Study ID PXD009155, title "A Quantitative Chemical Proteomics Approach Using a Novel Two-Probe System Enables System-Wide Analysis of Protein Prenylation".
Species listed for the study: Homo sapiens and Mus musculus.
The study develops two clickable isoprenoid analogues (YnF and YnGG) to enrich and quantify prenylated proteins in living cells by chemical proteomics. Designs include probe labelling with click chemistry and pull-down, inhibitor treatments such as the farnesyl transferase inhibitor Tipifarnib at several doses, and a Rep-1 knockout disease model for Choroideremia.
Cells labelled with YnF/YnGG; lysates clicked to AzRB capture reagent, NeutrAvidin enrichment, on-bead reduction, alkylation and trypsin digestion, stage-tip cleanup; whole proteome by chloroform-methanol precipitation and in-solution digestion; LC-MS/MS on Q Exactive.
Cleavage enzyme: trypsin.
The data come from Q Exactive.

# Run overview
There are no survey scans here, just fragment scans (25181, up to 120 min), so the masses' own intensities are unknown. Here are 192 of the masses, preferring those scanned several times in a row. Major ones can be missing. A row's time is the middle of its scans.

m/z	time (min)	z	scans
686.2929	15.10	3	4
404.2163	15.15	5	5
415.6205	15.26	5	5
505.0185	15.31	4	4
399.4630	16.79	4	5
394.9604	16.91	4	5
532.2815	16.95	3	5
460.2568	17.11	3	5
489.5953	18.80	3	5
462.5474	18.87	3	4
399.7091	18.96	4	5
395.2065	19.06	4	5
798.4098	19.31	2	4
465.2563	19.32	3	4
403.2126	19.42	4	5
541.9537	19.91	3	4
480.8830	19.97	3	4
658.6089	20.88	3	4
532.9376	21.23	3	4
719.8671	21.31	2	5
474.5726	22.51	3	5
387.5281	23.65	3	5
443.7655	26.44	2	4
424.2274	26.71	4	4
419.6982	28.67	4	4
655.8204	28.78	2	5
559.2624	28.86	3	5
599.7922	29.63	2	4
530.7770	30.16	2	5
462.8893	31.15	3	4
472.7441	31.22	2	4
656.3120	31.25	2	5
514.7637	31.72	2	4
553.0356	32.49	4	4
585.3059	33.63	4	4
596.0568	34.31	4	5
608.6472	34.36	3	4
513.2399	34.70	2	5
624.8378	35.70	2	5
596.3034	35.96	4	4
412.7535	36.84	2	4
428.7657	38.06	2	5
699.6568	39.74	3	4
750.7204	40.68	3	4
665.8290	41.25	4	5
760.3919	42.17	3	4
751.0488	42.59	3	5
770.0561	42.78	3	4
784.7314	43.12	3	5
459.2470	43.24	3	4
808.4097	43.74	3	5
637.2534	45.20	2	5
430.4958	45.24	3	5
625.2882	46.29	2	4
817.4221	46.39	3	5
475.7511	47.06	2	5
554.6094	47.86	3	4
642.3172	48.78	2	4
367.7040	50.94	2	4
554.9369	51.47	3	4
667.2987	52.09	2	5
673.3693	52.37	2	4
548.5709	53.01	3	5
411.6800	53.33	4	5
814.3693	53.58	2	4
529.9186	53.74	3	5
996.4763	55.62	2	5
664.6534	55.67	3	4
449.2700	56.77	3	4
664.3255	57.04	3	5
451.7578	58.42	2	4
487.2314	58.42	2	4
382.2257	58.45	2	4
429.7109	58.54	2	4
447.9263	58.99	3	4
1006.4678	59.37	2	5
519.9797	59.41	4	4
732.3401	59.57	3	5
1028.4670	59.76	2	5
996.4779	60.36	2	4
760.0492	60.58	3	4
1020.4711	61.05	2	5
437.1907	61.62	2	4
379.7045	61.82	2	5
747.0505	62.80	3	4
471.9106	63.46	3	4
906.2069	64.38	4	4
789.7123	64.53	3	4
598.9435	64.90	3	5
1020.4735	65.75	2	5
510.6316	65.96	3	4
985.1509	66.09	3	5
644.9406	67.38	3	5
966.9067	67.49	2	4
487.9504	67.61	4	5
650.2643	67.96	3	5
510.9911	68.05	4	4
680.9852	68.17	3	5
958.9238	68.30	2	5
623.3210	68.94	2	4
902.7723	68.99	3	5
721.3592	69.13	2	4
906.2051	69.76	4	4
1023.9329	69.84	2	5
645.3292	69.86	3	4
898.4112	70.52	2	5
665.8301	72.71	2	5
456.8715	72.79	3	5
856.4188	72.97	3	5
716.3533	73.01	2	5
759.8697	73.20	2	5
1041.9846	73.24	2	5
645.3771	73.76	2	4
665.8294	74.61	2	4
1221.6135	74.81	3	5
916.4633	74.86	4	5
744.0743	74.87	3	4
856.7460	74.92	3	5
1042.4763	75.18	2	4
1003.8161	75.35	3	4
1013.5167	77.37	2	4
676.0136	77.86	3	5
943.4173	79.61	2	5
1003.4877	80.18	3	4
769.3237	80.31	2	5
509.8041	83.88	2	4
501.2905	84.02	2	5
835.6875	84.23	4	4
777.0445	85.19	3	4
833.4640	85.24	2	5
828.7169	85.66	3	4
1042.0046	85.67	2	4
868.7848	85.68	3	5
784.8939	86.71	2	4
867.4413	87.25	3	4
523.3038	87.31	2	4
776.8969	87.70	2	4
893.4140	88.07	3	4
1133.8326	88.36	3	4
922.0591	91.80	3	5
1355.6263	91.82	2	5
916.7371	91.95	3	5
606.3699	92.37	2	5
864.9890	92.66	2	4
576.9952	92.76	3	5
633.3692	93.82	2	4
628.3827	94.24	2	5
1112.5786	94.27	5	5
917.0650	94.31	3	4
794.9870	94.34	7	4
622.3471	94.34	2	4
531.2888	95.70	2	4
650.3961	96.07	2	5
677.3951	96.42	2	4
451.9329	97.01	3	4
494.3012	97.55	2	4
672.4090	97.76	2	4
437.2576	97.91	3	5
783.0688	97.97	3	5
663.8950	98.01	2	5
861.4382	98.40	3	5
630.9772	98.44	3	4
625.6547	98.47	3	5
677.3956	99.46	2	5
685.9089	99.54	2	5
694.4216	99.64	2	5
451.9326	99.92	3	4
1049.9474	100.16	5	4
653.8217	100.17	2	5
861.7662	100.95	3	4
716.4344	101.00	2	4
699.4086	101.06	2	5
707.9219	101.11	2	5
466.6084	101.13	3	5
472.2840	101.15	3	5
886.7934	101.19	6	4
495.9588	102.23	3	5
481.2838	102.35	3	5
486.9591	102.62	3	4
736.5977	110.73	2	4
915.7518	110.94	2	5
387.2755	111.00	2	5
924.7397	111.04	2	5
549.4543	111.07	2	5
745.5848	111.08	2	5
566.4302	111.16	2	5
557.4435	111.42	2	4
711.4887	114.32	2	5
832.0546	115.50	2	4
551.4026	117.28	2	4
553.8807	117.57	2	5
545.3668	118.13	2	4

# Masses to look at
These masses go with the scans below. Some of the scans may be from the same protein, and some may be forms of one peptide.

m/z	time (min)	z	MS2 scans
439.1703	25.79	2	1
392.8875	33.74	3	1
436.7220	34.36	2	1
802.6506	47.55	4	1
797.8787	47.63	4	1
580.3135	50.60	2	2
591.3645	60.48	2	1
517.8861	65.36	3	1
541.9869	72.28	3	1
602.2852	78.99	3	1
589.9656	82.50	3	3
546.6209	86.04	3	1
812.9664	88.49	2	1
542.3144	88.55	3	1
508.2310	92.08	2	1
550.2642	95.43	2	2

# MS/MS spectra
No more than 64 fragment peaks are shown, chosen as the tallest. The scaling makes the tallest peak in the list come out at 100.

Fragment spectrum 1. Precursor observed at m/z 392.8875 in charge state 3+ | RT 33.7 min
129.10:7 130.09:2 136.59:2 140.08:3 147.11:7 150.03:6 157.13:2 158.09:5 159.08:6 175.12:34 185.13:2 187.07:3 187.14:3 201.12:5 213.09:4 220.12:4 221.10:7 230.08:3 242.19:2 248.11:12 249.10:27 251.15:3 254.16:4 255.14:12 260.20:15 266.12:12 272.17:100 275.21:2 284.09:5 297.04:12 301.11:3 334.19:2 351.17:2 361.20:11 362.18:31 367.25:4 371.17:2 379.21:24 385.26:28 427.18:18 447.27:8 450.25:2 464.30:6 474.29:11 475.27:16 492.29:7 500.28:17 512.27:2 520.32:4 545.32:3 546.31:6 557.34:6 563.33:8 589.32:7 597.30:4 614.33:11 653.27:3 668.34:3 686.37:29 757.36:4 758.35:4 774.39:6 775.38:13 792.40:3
Ranking: {"QHLLANDIPR": "near certain"}
Interpreted peaks: y2 (272.17); y1 (175.12); b3-NH3 (362.18); y3 (385.26); b2-NH3 (249.10); b3 (379.21); y4 (500.28); b4-NH3 (475.27); b2-H2O (248.11); y2-NH3 (255.14); b2 (266.12); b4-H2O (474.29); y5 (614.33); b3-H2O (361.20); b5 (563.33); b4 (492.29); b5-NH3 (546.31); b7-H2O (774.39); a4 (464.30); y1-NH3 (158.09); y3-H2O (367.25); y2-H2O (254.16); y5-NH3 (597.30); int. ND (230.08); int. AND (301.11); b5-H2O (545.32); y6-NH3 (668.34); int. HL (251.15); b7 (792.40); int. LA (185.13); int. LA-CO (157.13); y2(2+) (136.59)

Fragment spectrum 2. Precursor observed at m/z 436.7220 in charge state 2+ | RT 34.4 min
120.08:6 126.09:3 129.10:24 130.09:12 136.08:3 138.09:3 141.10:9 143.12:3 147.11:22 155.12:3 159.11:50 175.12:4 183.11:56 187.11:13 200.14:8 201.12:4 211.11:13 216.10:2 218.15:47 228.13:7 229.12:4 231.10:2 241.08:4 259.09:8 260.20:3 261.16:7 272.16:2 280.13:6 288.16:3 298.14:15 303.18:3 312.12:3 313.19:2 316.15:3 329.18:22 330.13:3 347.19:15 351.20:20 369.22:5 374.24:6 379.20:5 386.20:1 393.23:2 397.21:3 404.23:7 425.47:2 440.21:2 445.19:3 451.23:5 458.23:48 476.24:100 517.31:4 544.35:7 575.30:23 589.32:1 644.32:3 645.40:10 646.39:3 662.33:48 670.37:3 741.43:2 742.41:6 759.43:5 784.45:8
Ranking: {"[-17.0265]-QVSVEEAK": "near certain"}
Interpreted peaks: y4 (476.24); a2 (183.11); int. VS-CO (159.11); y6 (662.33); y4-H2O (458.23); y2 (218.15); y1-H2O (129.10); y5 (575.30); y3-H2O (329.18); y1 (147.11); b3 (298.14); y3 (347.19); b2 (211.11); int. VS (187.11); y1-NH3 (130.09); int. EE (259.09); y2-H2O (200.14); b3-H2O (280.13); b4-H2O (379.20); int. VE (229.12); int. EE-H2O (241.08); y2-NH3 (201.12); int. SVE (316.15); int. EEA (330.13); y6-H2O (644.32); int. SVEE (445.19); int. EEA-H2O (312.12); y5(2+) (288.16); b4 (397.21); int. EE-CO (231.10)

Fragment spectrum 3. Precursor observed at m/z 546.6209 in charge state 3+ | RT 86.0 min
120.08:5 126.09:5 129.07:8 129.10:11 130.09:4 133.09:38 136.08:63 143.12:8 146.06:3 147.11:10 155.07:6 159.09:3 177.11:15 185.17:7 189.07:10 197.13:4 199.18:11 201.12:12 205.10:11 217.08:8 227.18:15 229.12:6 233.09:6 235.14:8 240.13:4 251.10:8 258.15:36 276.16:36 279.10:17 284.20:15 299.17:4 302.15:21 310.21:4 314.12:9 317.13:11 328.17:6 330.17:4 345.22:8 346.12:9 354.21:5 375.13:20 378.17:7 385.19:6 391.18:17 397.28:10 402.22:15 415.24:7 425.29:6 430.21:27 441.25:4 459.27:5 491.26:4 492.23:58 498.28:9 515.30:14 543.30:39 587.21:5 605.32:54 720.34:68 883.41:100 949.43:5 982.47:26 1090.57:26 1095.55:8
Ranking: {"GAMGIILVYDITDEK": "near certain"}
Interpreted peaks: y7 (883.41); y6 (720.34); immonium Y (136.08); y4 (492.23); y5 (605.32); b6 (543.30); y2-H2O (258.15); y2 (276.16); b5 (430.21); y8 (982.47); int. MGI (302.15); y3 (391.18); int. YD (279.10); int. GII (284.20); int. II (227.18); a5 (402.22); a6 (515.30); int. DI-CO (201.12); int. II-CO (199.18); b4 (317.13); y1-H2O (129.10); int. MG (189.07); int. GIIL (397.28); y1 (147.11); int. TDE (346.12); b2 (129.07); y9 (1095.55); int. YD-CO (251.10); int. TD (217.08); int. VYD (378.17); int. MGII (415.24); int. DI (229.12); int. DIT (330.17); y1-NH3 (130.09)

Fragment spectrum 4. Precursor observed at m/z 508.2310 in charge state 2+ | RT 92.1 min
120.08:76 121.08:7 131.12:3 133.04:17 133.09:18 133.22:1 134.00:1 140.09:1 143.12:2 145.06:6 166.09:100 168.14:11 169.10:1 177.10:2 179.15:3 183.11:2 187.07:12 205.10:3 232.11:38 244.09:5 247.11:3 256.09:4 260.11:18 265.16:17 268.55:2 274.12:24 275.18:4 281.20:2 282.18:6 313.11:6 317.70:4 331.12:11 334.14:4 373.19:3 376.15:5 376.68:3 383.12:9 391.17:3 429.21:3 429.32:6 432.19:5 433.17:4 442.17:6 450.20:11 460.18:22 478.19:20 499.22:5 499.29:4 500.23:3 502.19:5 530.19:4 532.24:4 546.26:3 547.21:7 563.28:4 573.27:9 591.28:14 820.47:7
Ranking: {"SGEGFLC[+57.0215]VF": "near certain"}
Interpreted peaks: y1 (166.09); b5-H2O (460.18); b5 (478.19); y2 (265.16); immonium C(cam) (133.04); b6 (591.28); a5 (450.20); b4 (331.12); b6-H2O (573.27); b4-H2O (313.11); b2 (145.06); int. GEG (244.09); a6 (563.28); int. EGF (334.14); b3-H2O (256.09); int. LC[+57.0215]V (373.19)

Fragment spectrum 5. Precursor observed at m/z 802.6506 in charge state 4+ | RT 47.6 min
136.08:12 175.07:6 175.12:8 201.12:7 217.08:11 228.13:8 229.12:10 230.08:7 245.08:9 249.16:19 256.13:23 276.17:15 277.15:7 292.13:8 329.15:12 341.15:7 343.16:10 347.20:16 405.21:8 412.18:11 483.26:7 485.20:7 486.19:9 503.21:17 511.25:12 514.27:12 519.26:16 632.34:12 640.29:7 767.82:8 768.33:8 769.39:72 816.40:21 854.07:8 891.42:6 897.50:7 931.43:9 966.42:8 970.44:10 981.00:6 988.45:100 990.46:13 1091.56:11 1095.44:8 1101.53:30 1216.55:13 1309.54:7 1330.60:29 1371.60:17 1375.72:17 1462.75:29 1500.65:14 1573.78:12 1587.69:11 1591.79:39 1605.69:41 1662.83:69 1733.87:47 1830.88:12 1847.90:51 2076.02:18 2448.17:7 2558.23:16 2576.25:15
Ranking: {"IYQNIQDGSLDLNAAESGVQH[+57.0215]KPSAPQGGR": "likely"}
Interpreted peaks: y8 (769.39); y16 (1662.83); y18 (1847.90); y17 (1733.87); y15 (1591.79); y14 (1462.75); int. PSA (256.13); a2 (249.16); y20 (2076.02); y13 (1375.72); b4 (519.26); y25-H2O (2558.23); y25 (2576.25); b5 (632.34); y5 (514.27); y18-NH3 (1830.88); immonium Y (136.08); y15-H2O (1573.78); y10 (1091.56); int. ES (217.08); int. DLN (343.16); int. LD (229.12); y1 (175.12); int. YQ (292.13); b3 (405.21); int. NI (228.13); int. SL (201.12); y9 (897.50); y24 (2448.17); b2 (277.15); y19(2+) (981.00)

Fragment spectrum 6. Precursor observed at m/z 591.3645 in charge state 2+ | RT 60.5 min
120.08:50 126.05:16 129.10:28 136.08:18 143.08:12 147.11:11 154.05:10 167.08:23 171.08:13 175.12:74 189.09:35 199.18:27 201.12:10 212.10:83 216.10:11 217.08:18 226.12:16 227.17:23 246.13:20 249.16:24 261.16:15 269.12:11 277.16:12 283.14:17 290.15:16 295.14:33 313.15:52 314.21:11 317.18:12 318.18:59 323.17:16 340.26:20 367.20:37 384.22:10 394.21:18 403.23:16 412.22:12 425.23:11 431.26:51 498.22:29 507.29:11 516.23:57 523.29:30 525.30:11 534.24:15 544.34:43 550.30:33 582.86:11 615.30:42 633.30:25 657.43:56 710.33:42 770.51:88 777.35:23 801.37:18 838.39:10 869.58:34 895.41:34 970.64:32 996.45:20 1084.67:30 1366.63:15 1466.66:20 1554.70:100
Ranking: {"PNTVIILIGNK": "near certain"}
Interpreted peaks: y7 (770.51); b2 (212.10); y3 (318.18); y6 (657.43); b3 (313.15); y4 (431.26); y5 (544.34); y8 (869.58); b3-H2O (295.14); y9 (970.64); y10 (1084.67); y1-H2O (129.10); int. IIL (340.26); b4-H2O (394.21); y2 (261.16); b4 (412.22); b5 (525.30); y1 (147.11); parent-NH3(2+) (582.86); int. TVI (314.21); b5-H2O (507.29); a4 (384.22)

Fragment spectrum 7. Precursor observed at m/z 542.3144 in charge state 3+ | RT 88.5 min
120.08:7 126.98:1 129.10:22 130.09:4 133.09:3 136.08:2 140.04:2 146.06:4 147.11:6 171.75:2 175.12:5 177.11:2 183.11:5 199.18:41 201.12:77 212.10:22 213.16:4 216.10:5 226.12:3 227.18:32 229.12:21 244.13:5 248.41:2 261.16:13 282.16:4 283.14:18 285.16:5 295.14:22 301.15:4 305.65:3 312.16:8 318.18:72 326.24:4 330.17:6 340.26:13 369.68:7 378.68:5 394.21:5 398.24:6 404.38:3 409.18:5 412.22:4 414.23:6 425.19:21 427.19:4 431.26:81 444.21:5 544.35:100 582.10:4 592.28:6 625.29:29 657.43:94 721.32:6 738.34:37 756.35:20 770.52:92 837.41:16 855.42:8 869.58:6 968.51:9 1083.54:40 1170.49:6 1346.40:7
Compared with scan 6, this peptide measures about 443.21 Da heavier. Shared peaks include scan 6's y1, y2, y3, y4, y5, y6, y7 and y8. Moved by the same mass: scan 6's b3 to 756.35 (b7 here), b4 to 855.42 (b8 here), b5 to 968.51 (b9 here).
Ranking: {"N[+0.9840]LTNPNTVIILIGNK": "near certain"}
Interpreted peaks: y5 (544.35); y6 (657.43); y7 (770.52); y4 (431.26); a2 (201.12); y3 (318.18); int. II-CO (199.18); b7-H2O (738.34); int. II (227.18); int. NP (212.10); y1-H2O (129.10); b2 (229.12); b7 (756.35); b8-H2O (837.41); y2 (261.16); int. IIL (340.26); b9 (968.51); b8 (855.42); b3-H2O (312.16); y8 (869.58); y4-NH3 (414.23); int. LIGN (398.24); y1 (147.11); b3 (330.17); int. IGN (285.16); int. TN (216.10); b4 (444.21); y2-NH3 (244.13); int. VI (213.16); int. TNPN (427.19); int. VII (326.24); y1-NH3 (130.09); int. PNTV (412.22); y3-NH3 (301.15)

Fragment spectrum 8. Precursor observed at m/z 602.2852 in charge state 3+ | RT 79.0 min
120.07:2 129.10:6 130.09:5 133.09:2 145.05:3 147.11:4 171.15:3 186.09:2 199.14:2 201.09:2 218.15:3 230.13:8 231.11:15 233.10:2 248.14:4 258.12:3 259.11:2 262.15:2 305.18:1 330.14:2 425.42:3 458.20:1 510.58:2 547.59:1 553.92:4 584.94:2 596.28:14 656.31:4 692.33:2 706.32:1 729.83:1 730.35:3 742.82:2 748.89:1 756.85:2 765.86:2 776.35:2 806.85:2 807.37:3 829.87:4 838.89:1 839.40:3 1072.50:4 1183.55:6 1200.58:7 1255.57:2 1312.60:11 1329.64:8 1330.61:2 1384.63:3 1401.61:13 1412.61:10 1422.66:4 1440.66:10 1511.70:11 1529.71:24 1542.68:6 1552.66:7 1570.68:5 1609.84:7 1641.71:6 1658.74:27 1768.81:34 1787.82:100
Ranking: {"QFAEENGLLFLEASAK with a calcium ion in place of two protons (+37.947 Da); the site is not settled": "toss-up"}
Interpreted peaks: b15 (1658.74); y14 (1529.71); parent-H2O(3+) (596.28); y14-H2O (1511.70); y12-NH3 (1312.60); y13-H2O (1440.66); b12-NH3 (1412.61); y12 (1329.64); b15-NH3 (1641.71); y1-H2O (129.10); b14-NH3 (1570.68); y1-NH3 (130.09); y12-H2O(2+) (656.31); a2 (248.14); y1 (147.11); b2-H2O (258.12); y2 (218.15); y14-NH3(2+) (756.85); y14(3+) (510.58); b2-NH3 (259.11); b3-NH3 (330.14); y3 (305.18); y15(2+) (838.89); y13(2+) (729.83); b4-H2O (458.20)

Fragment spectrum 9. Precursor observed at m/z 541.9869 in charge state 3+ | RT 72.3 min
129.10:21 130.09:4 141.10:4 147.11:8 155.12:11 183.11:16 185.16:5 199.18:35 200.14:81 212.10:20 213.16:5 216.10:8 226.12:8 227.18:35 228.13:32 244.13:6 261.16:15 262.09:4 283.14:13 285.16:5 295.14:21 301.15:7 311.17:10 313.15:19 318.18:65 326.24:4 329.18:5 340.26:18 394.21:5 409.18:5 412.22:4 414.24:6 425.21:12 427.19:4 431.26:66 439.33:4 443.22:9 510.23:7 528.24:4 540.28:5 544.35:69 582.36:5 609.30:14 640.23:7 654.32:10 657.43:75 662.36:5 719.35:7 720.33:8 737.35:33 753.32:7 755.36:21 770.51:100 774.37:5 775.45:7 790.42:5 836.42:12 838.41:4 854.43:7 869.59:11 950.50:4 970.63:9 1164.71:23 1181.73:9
Relative to scan 7, the neutral mass is about 0.98 Da lighter. The peaks in common include scan 7's y1, y2, y3, y4, y5, y6, y7 and y8. Shifted by that mass: scan 7's b2 to 228.13, b3 to 329.18, b4 to 443.22, b7 to 755.36, b8 to 854.43.
Ranking: {"NLTNPNTVIILIGNK": "near certain"}
Interpreted peaks: y7 (770.51); a2 (200.14); y6 (657.43); y5 (544.35); y4 (431.26); y3 (318.18); int. II (227.18); int. II-CO (199.18); b7-H2O (737.35); b2 (228.13); y11-NH3 (1164.71); b7 (755.36); y1-H2O (129.10); int. TNP-H2O (295.14); int. NP (212.10); int. TNP (313.15); int. IIL (340.26); y2 (261.16); b4-H2O (425.21); y8 (869.59); b3-H2O (311.17); b6 (654.32); b4 (443.22); y9 (970.63); y11 (1181.73); y1 (147.11); int. TN (216.10); y3-NH3 (301.15); b8 (854.43); y2-NH3 (244.13); y4-NH3 (414.24); int. IGN (285.16); b5 (540.28); y11-H2O(2+) (582.36); b3 (329.18); int. VI (213.16); int. VI-CO (185.16); b9-NH3 (950.50); int. TNPN (427.19); int. VII (326.24); int. PNTV (412.22); y1-NH3 (130.09); int. VIIL (439.33)

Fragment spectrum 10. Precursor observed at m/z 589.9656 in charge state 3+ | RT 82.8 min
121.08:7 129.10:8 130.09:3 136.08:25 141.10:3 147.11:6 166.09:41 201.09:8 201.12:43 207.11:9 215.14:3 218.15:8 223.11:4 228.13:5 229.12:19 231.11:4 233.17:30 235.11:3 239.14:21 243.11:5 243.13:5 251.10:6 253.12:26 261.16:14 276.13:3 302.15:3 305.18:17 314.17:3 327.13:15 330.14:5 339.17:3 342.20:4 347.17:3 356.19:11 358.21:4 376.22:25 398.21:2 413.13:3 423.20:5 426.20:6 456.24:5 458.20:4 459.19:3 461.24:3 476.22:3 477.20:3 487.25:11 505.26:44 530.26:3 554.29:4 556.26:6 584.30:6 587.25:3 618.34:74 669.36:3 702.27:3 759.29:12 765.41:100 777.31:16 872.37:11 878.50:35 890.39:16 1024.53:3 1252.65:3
Ranking: {"QFAEEN[+0.9840]GLLFLEASAK": "very likely"}
Interpreted peaks: y7 (765.41); y6 (618.34); y5 (505.26); y2-NH3 (201.12); y8 (878.50); int. LF-CO (233.17); y4 (376.22); y3 (305.18); b8 (890.39); b7 (777.31); int. LF (261.16); b7-H2O (759.29); y5-H2O (487.25); b8-H2O (872.37); y1-H2O (129.10); int. AE (201.09); y2 (218.15); y1 (147.11); int. LE (243.13); b4-H2O (458.20); y4-H2O (358.21); b6-H2O (702.27); int. FLEA (461.24); b4 (476.22); y1-NH3 (130.09); b3 (347.17); int. LEA (314.17); b2 (276.13); int. LE-CO (215.14); b4-NH3 (459.19); int. FAEE (477.20)

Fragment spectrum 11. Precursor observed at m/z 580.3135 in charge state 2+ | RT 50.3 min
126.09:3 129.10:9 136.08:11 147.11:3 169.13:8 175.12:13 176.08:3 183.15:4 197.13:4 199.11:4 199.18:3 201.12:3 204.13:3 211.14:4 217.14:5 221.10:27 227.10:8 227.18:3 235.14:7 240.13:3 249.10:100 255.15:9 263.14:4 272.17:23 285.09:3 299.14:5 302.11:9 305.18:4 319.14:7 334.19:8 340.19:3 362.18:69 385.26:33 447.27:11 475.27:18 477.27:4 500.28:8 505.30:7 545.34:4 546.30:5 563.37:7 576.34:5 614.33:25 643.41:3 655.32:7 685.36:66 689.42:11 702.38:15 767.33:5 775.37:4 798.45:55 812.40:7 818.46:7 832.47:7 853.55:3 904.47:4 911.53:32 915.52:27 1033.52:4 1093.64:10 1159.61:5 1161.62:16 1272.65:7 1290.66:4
Relative to scan 1, this peptide measures about 17.03 Da lighter. The peaks in common include scan 1's y1, y2, y3, y4 and y5. Shifted by that mass: scan 1's b2 to 249.10, b3 to 362.18, b4 to 475.27, b5 to 546.30, b7 to 775.37.
Ranking: {"[-17.0265]-QHLLANDIPR": "near certain"}
Interpreted peaks: b2 (249.10); b3 (362.18); y6 (685.36); y7 (798.45); y3 (385.26); y8 (911.53); a2 (221.10); y5 (614.33); y2 (272.17); b4 (475.27); y1 (175.12); a4 (447.27); y2-NH3 (255.15); y4 (500.28); a3 (334.19); parent (1159.61); b5 (546.30); b7 (775.37); int. IP (211.14); int. IP-CO (183.15); int. LL-CO (199.18); int. LL (227.18)

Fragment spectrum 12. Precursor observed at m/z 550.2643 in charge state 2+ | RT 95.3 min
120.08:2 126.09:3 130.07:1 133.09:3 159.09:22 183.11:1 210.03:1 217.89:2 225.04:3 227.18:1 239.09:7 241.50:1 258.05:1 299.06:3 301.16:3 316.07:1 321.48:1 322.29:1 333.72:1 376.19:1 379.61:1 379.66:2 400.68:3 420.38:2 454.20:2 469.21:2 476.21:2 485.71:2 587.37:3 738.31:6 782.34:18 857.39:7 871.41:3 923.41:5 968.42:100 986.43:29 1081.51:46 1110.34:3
Ranking: no confident match

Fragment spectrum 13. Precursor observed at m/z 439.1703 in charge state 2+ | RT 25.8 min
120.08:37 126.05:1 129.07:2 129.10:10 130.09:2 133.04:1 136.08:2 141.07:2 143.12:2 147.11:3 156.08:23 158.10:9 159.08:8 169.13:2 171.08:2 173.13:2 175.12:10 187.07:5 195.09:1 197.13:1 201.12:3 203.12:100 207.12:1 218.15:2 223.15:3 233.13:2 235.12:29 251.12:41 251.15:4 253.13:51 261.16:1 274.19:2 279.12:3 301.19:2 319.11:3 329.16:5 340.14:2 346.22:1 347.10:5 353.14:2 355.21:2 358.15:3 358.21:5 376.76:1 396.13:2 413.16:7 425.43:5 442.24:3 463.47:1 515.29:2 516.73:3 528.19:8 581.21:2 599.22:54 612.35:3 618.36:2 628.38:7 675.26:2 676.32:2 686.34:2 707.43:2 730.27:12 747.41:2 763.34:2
Ranking: {"FMADC[+57.0215]PH": "near certain"}
Interpreted peaks: y5 (599.22); y2 (253.13); a2 (251.12); y2-H2O (235.12); y1 (156.08); y6 (730.27); y4 (528.19); y3 (413.16); int. ADC[+57.0215] (347.10); b2 (279.12); y5-H2O (581.21); immonium C(cam) (133.04)

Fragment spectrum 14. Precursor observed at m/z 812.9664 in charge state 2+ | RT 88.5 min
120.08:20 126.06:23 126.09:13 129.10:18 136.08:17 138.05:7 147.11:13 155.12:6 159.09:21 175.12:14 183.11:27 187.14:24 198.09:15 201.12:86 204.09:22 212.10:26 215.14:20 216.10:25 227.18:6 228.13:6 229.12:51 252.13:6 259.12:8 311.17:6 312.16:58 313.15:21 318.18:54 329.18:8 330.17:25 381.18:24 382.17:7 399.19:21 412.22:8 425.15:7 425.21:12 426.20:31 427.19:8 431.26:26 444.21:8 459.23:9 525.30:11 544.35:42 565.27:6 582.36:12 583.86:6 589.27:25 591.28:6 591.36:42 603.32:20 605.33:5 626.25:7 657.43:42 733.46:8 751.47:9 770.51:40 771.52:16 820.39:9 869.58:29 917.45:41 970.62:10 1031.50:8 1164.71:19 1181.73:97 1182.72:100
The same neutral mass as scan 7, in a different charge state and at about the same time. Shared peaks include scan 7's b4, y1, y3, y4, y5, y6, y7 and y8.
Ranking: {"N[+0.9840]LTNPNTVIILIGNK": "very likely"}
Interpreted peaks: y11 iso1 (1182.72); y11 (1181.73); a2 (201.12); b3-H2O (312.16); y3 (318.18); b2 (229.12); y5 (544.35); y6 (657.43); y11(2+) (591.36); y7 (770.51); b4-H2O (426.20); y8 (869.58); int. NP (212.10); y4 (431.26); b3 (330.17); int. TN (216.10); int. LT-CO (187.14); int. TNP (313.15); int. LT (215.14); y11-NH3 (1164.71); y1-H2O (129.10); int. TN-H2O (198.09); y1 (147.11); y11-H2O(2+) (582.36); int. PNTVI (525.30); y9 (970.62); int. PNTV (412.22); b4 (444.21); int. LTN (329.18); b4-NH3 (427.19); int. II (227.18); int. LTN-H2O (311.17)

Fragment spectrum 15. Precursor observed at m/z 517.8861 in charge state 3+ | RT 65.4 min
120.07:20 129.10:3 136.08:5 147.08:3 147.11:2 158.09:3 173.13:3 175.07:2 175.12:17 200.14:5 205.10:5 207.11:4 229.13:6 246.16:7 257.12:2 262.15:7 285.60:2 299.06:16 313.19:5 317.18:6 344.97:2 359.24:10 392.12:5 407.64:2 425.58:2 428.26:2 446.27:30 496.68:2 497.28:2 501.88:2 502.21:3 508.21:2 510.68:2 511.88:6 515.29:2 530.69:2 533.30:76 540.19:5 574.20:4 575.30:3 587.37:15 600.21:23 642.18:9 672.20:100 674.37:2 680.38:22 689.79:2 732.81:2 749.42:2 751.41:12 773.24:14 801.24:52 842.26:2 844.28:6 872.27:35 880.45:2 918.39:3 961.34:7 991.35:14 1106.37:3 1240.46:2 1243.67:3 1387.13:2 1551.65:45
Ranking: {"SSMNVDEAFSSLAR plus a calcium ion in place of two protons (+37.947 Da), site not determined": "very likely"}
Interpreted peaks: b6 (672.20); y5 (533.30); b7 (801.24); parent (1551.65); b8 (872.27); y4 (446.27); y6 (680.38); y1 (175.12); a7 (773.24); y7 (751.41); y3 (359.24); y2 (246.16); parent-H2O(3+) (511.88); y2-NH3 (229.13); a8 (844.28); y1-NH3 (158.09); b10 (1106.37); a2 (147.08); y9-H2O(2+) (508.21); y5-H2O (515.29); y8 (880.45); y13(2+) (732.81); b2 (175.07); y4-H2O (428.26)

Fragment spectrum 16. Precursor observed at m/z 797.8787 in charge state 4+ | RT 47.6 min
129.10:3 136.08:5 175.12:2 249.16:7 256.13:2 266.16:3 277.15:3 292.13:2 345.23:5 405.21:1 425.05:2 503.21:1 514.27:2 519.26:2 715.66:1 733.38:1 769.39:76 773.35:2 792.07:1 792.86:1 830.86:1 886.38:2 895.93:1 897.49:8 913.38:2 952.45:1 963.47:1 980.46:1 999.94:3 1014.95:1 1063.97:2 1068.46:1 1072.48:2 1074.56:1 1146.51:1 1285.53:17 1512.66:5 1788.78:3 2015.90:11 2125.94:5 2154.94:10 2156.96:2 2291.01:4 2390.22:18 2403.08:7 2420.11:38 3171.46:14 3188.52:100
Ranking: {"IYQNIQDGSLDLNAAESGVQHKPSAPQGGR and a calcium ion in place of two protons (+37.947 Da), position not fixed by the fragments": "toss-up"}
Interpreted peaks: parent (3188.52); y8 (769.39); b22 (2420.11); b11 (1285.53); y9 (897.49); b22-NH3 (2403.08); a2 (249.16); immonium Y (136.08); b13 (1512.66); int. HK (266.16); b2 (277.15); y1 (175.12); int. YQ (292.13); y5 (514.27); b4 (519.26); int. PSA (256.13); b3 (405.21); b21(2+) (1146.51)

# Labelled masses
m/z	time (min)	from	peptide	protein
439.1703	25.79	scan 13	FMADC[+57.0215]PH	RAB14
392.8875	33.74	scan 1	QHLLANDIPR	RAB33B
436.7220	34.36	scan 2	[-17.0265]-QVSVEEAK	RALA
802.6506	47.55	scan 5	IYQNIQDGSLDLNAAESGVQH[+57.0215]KPSAPQGGR (uncertain)	RAB14, if the peptide is right
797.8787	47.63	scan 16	IYQNIQDGSLDLNAAESGVQHKPSAPQGGR + a calcium ion in place of two protons (+37.947 Da) (site open) (only a guess)	RAB14, if the peptide is right
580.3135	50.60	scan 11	[-17.0265]-QHLLANDIPR	RAB33B
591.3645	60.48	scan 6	PNTVIILIGNK	RAB14
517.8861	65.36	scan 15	SSMNVDEAFSSLAR and a calcium ion in place of two protons (+37.947 Da), position not fixed by the fragments	RAB13
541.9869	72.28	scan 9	NLTNPNTVIILIGNK	RAB14
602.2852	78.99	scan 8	QFAEENGLLFLEASAK with a calcium ion in place of two protons (+37.947 Da); the site is not settled (only a guess)	RAB14, if the peptide is right
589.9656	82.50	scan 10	QFAEEN[+0.9840]GLLFLEASAK	RAB14
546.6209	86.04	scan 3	GAMGIILVYDITDEK	RAB13
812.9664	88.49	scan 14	N[+0.9840]LTNPNTVIILIGNK	RAB14
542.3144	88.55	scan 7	N[+0.9840]LTNPNTVIILIGNK	RAB14
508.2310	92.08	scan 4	SGEGFLC[+57.0215]VF	RALA
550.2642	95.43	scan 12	unlabelled	-

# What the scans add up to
- Scans 2 and 4: 2 peptides of Ras-related protein Ral-A (RALA, P11233). These scans cover residues 85-93 and 136-143 of its 206 residues.
- Scans 3 and 15: 2 peptides of Ras-related protein Rab-13 (RAB13, P51153). These scans cover residues 80-94 and 154-167 of its 203 residues.
- Scans 6, 7, 9, 10, 13 and 14: 4 peptides of Ras-related protein Rab-14 (RAB14, P61106). These scans cover residues 36-42, 111-125 and 141-156 of its 215 residues. Scans 5, 8 and 16 may belong here too.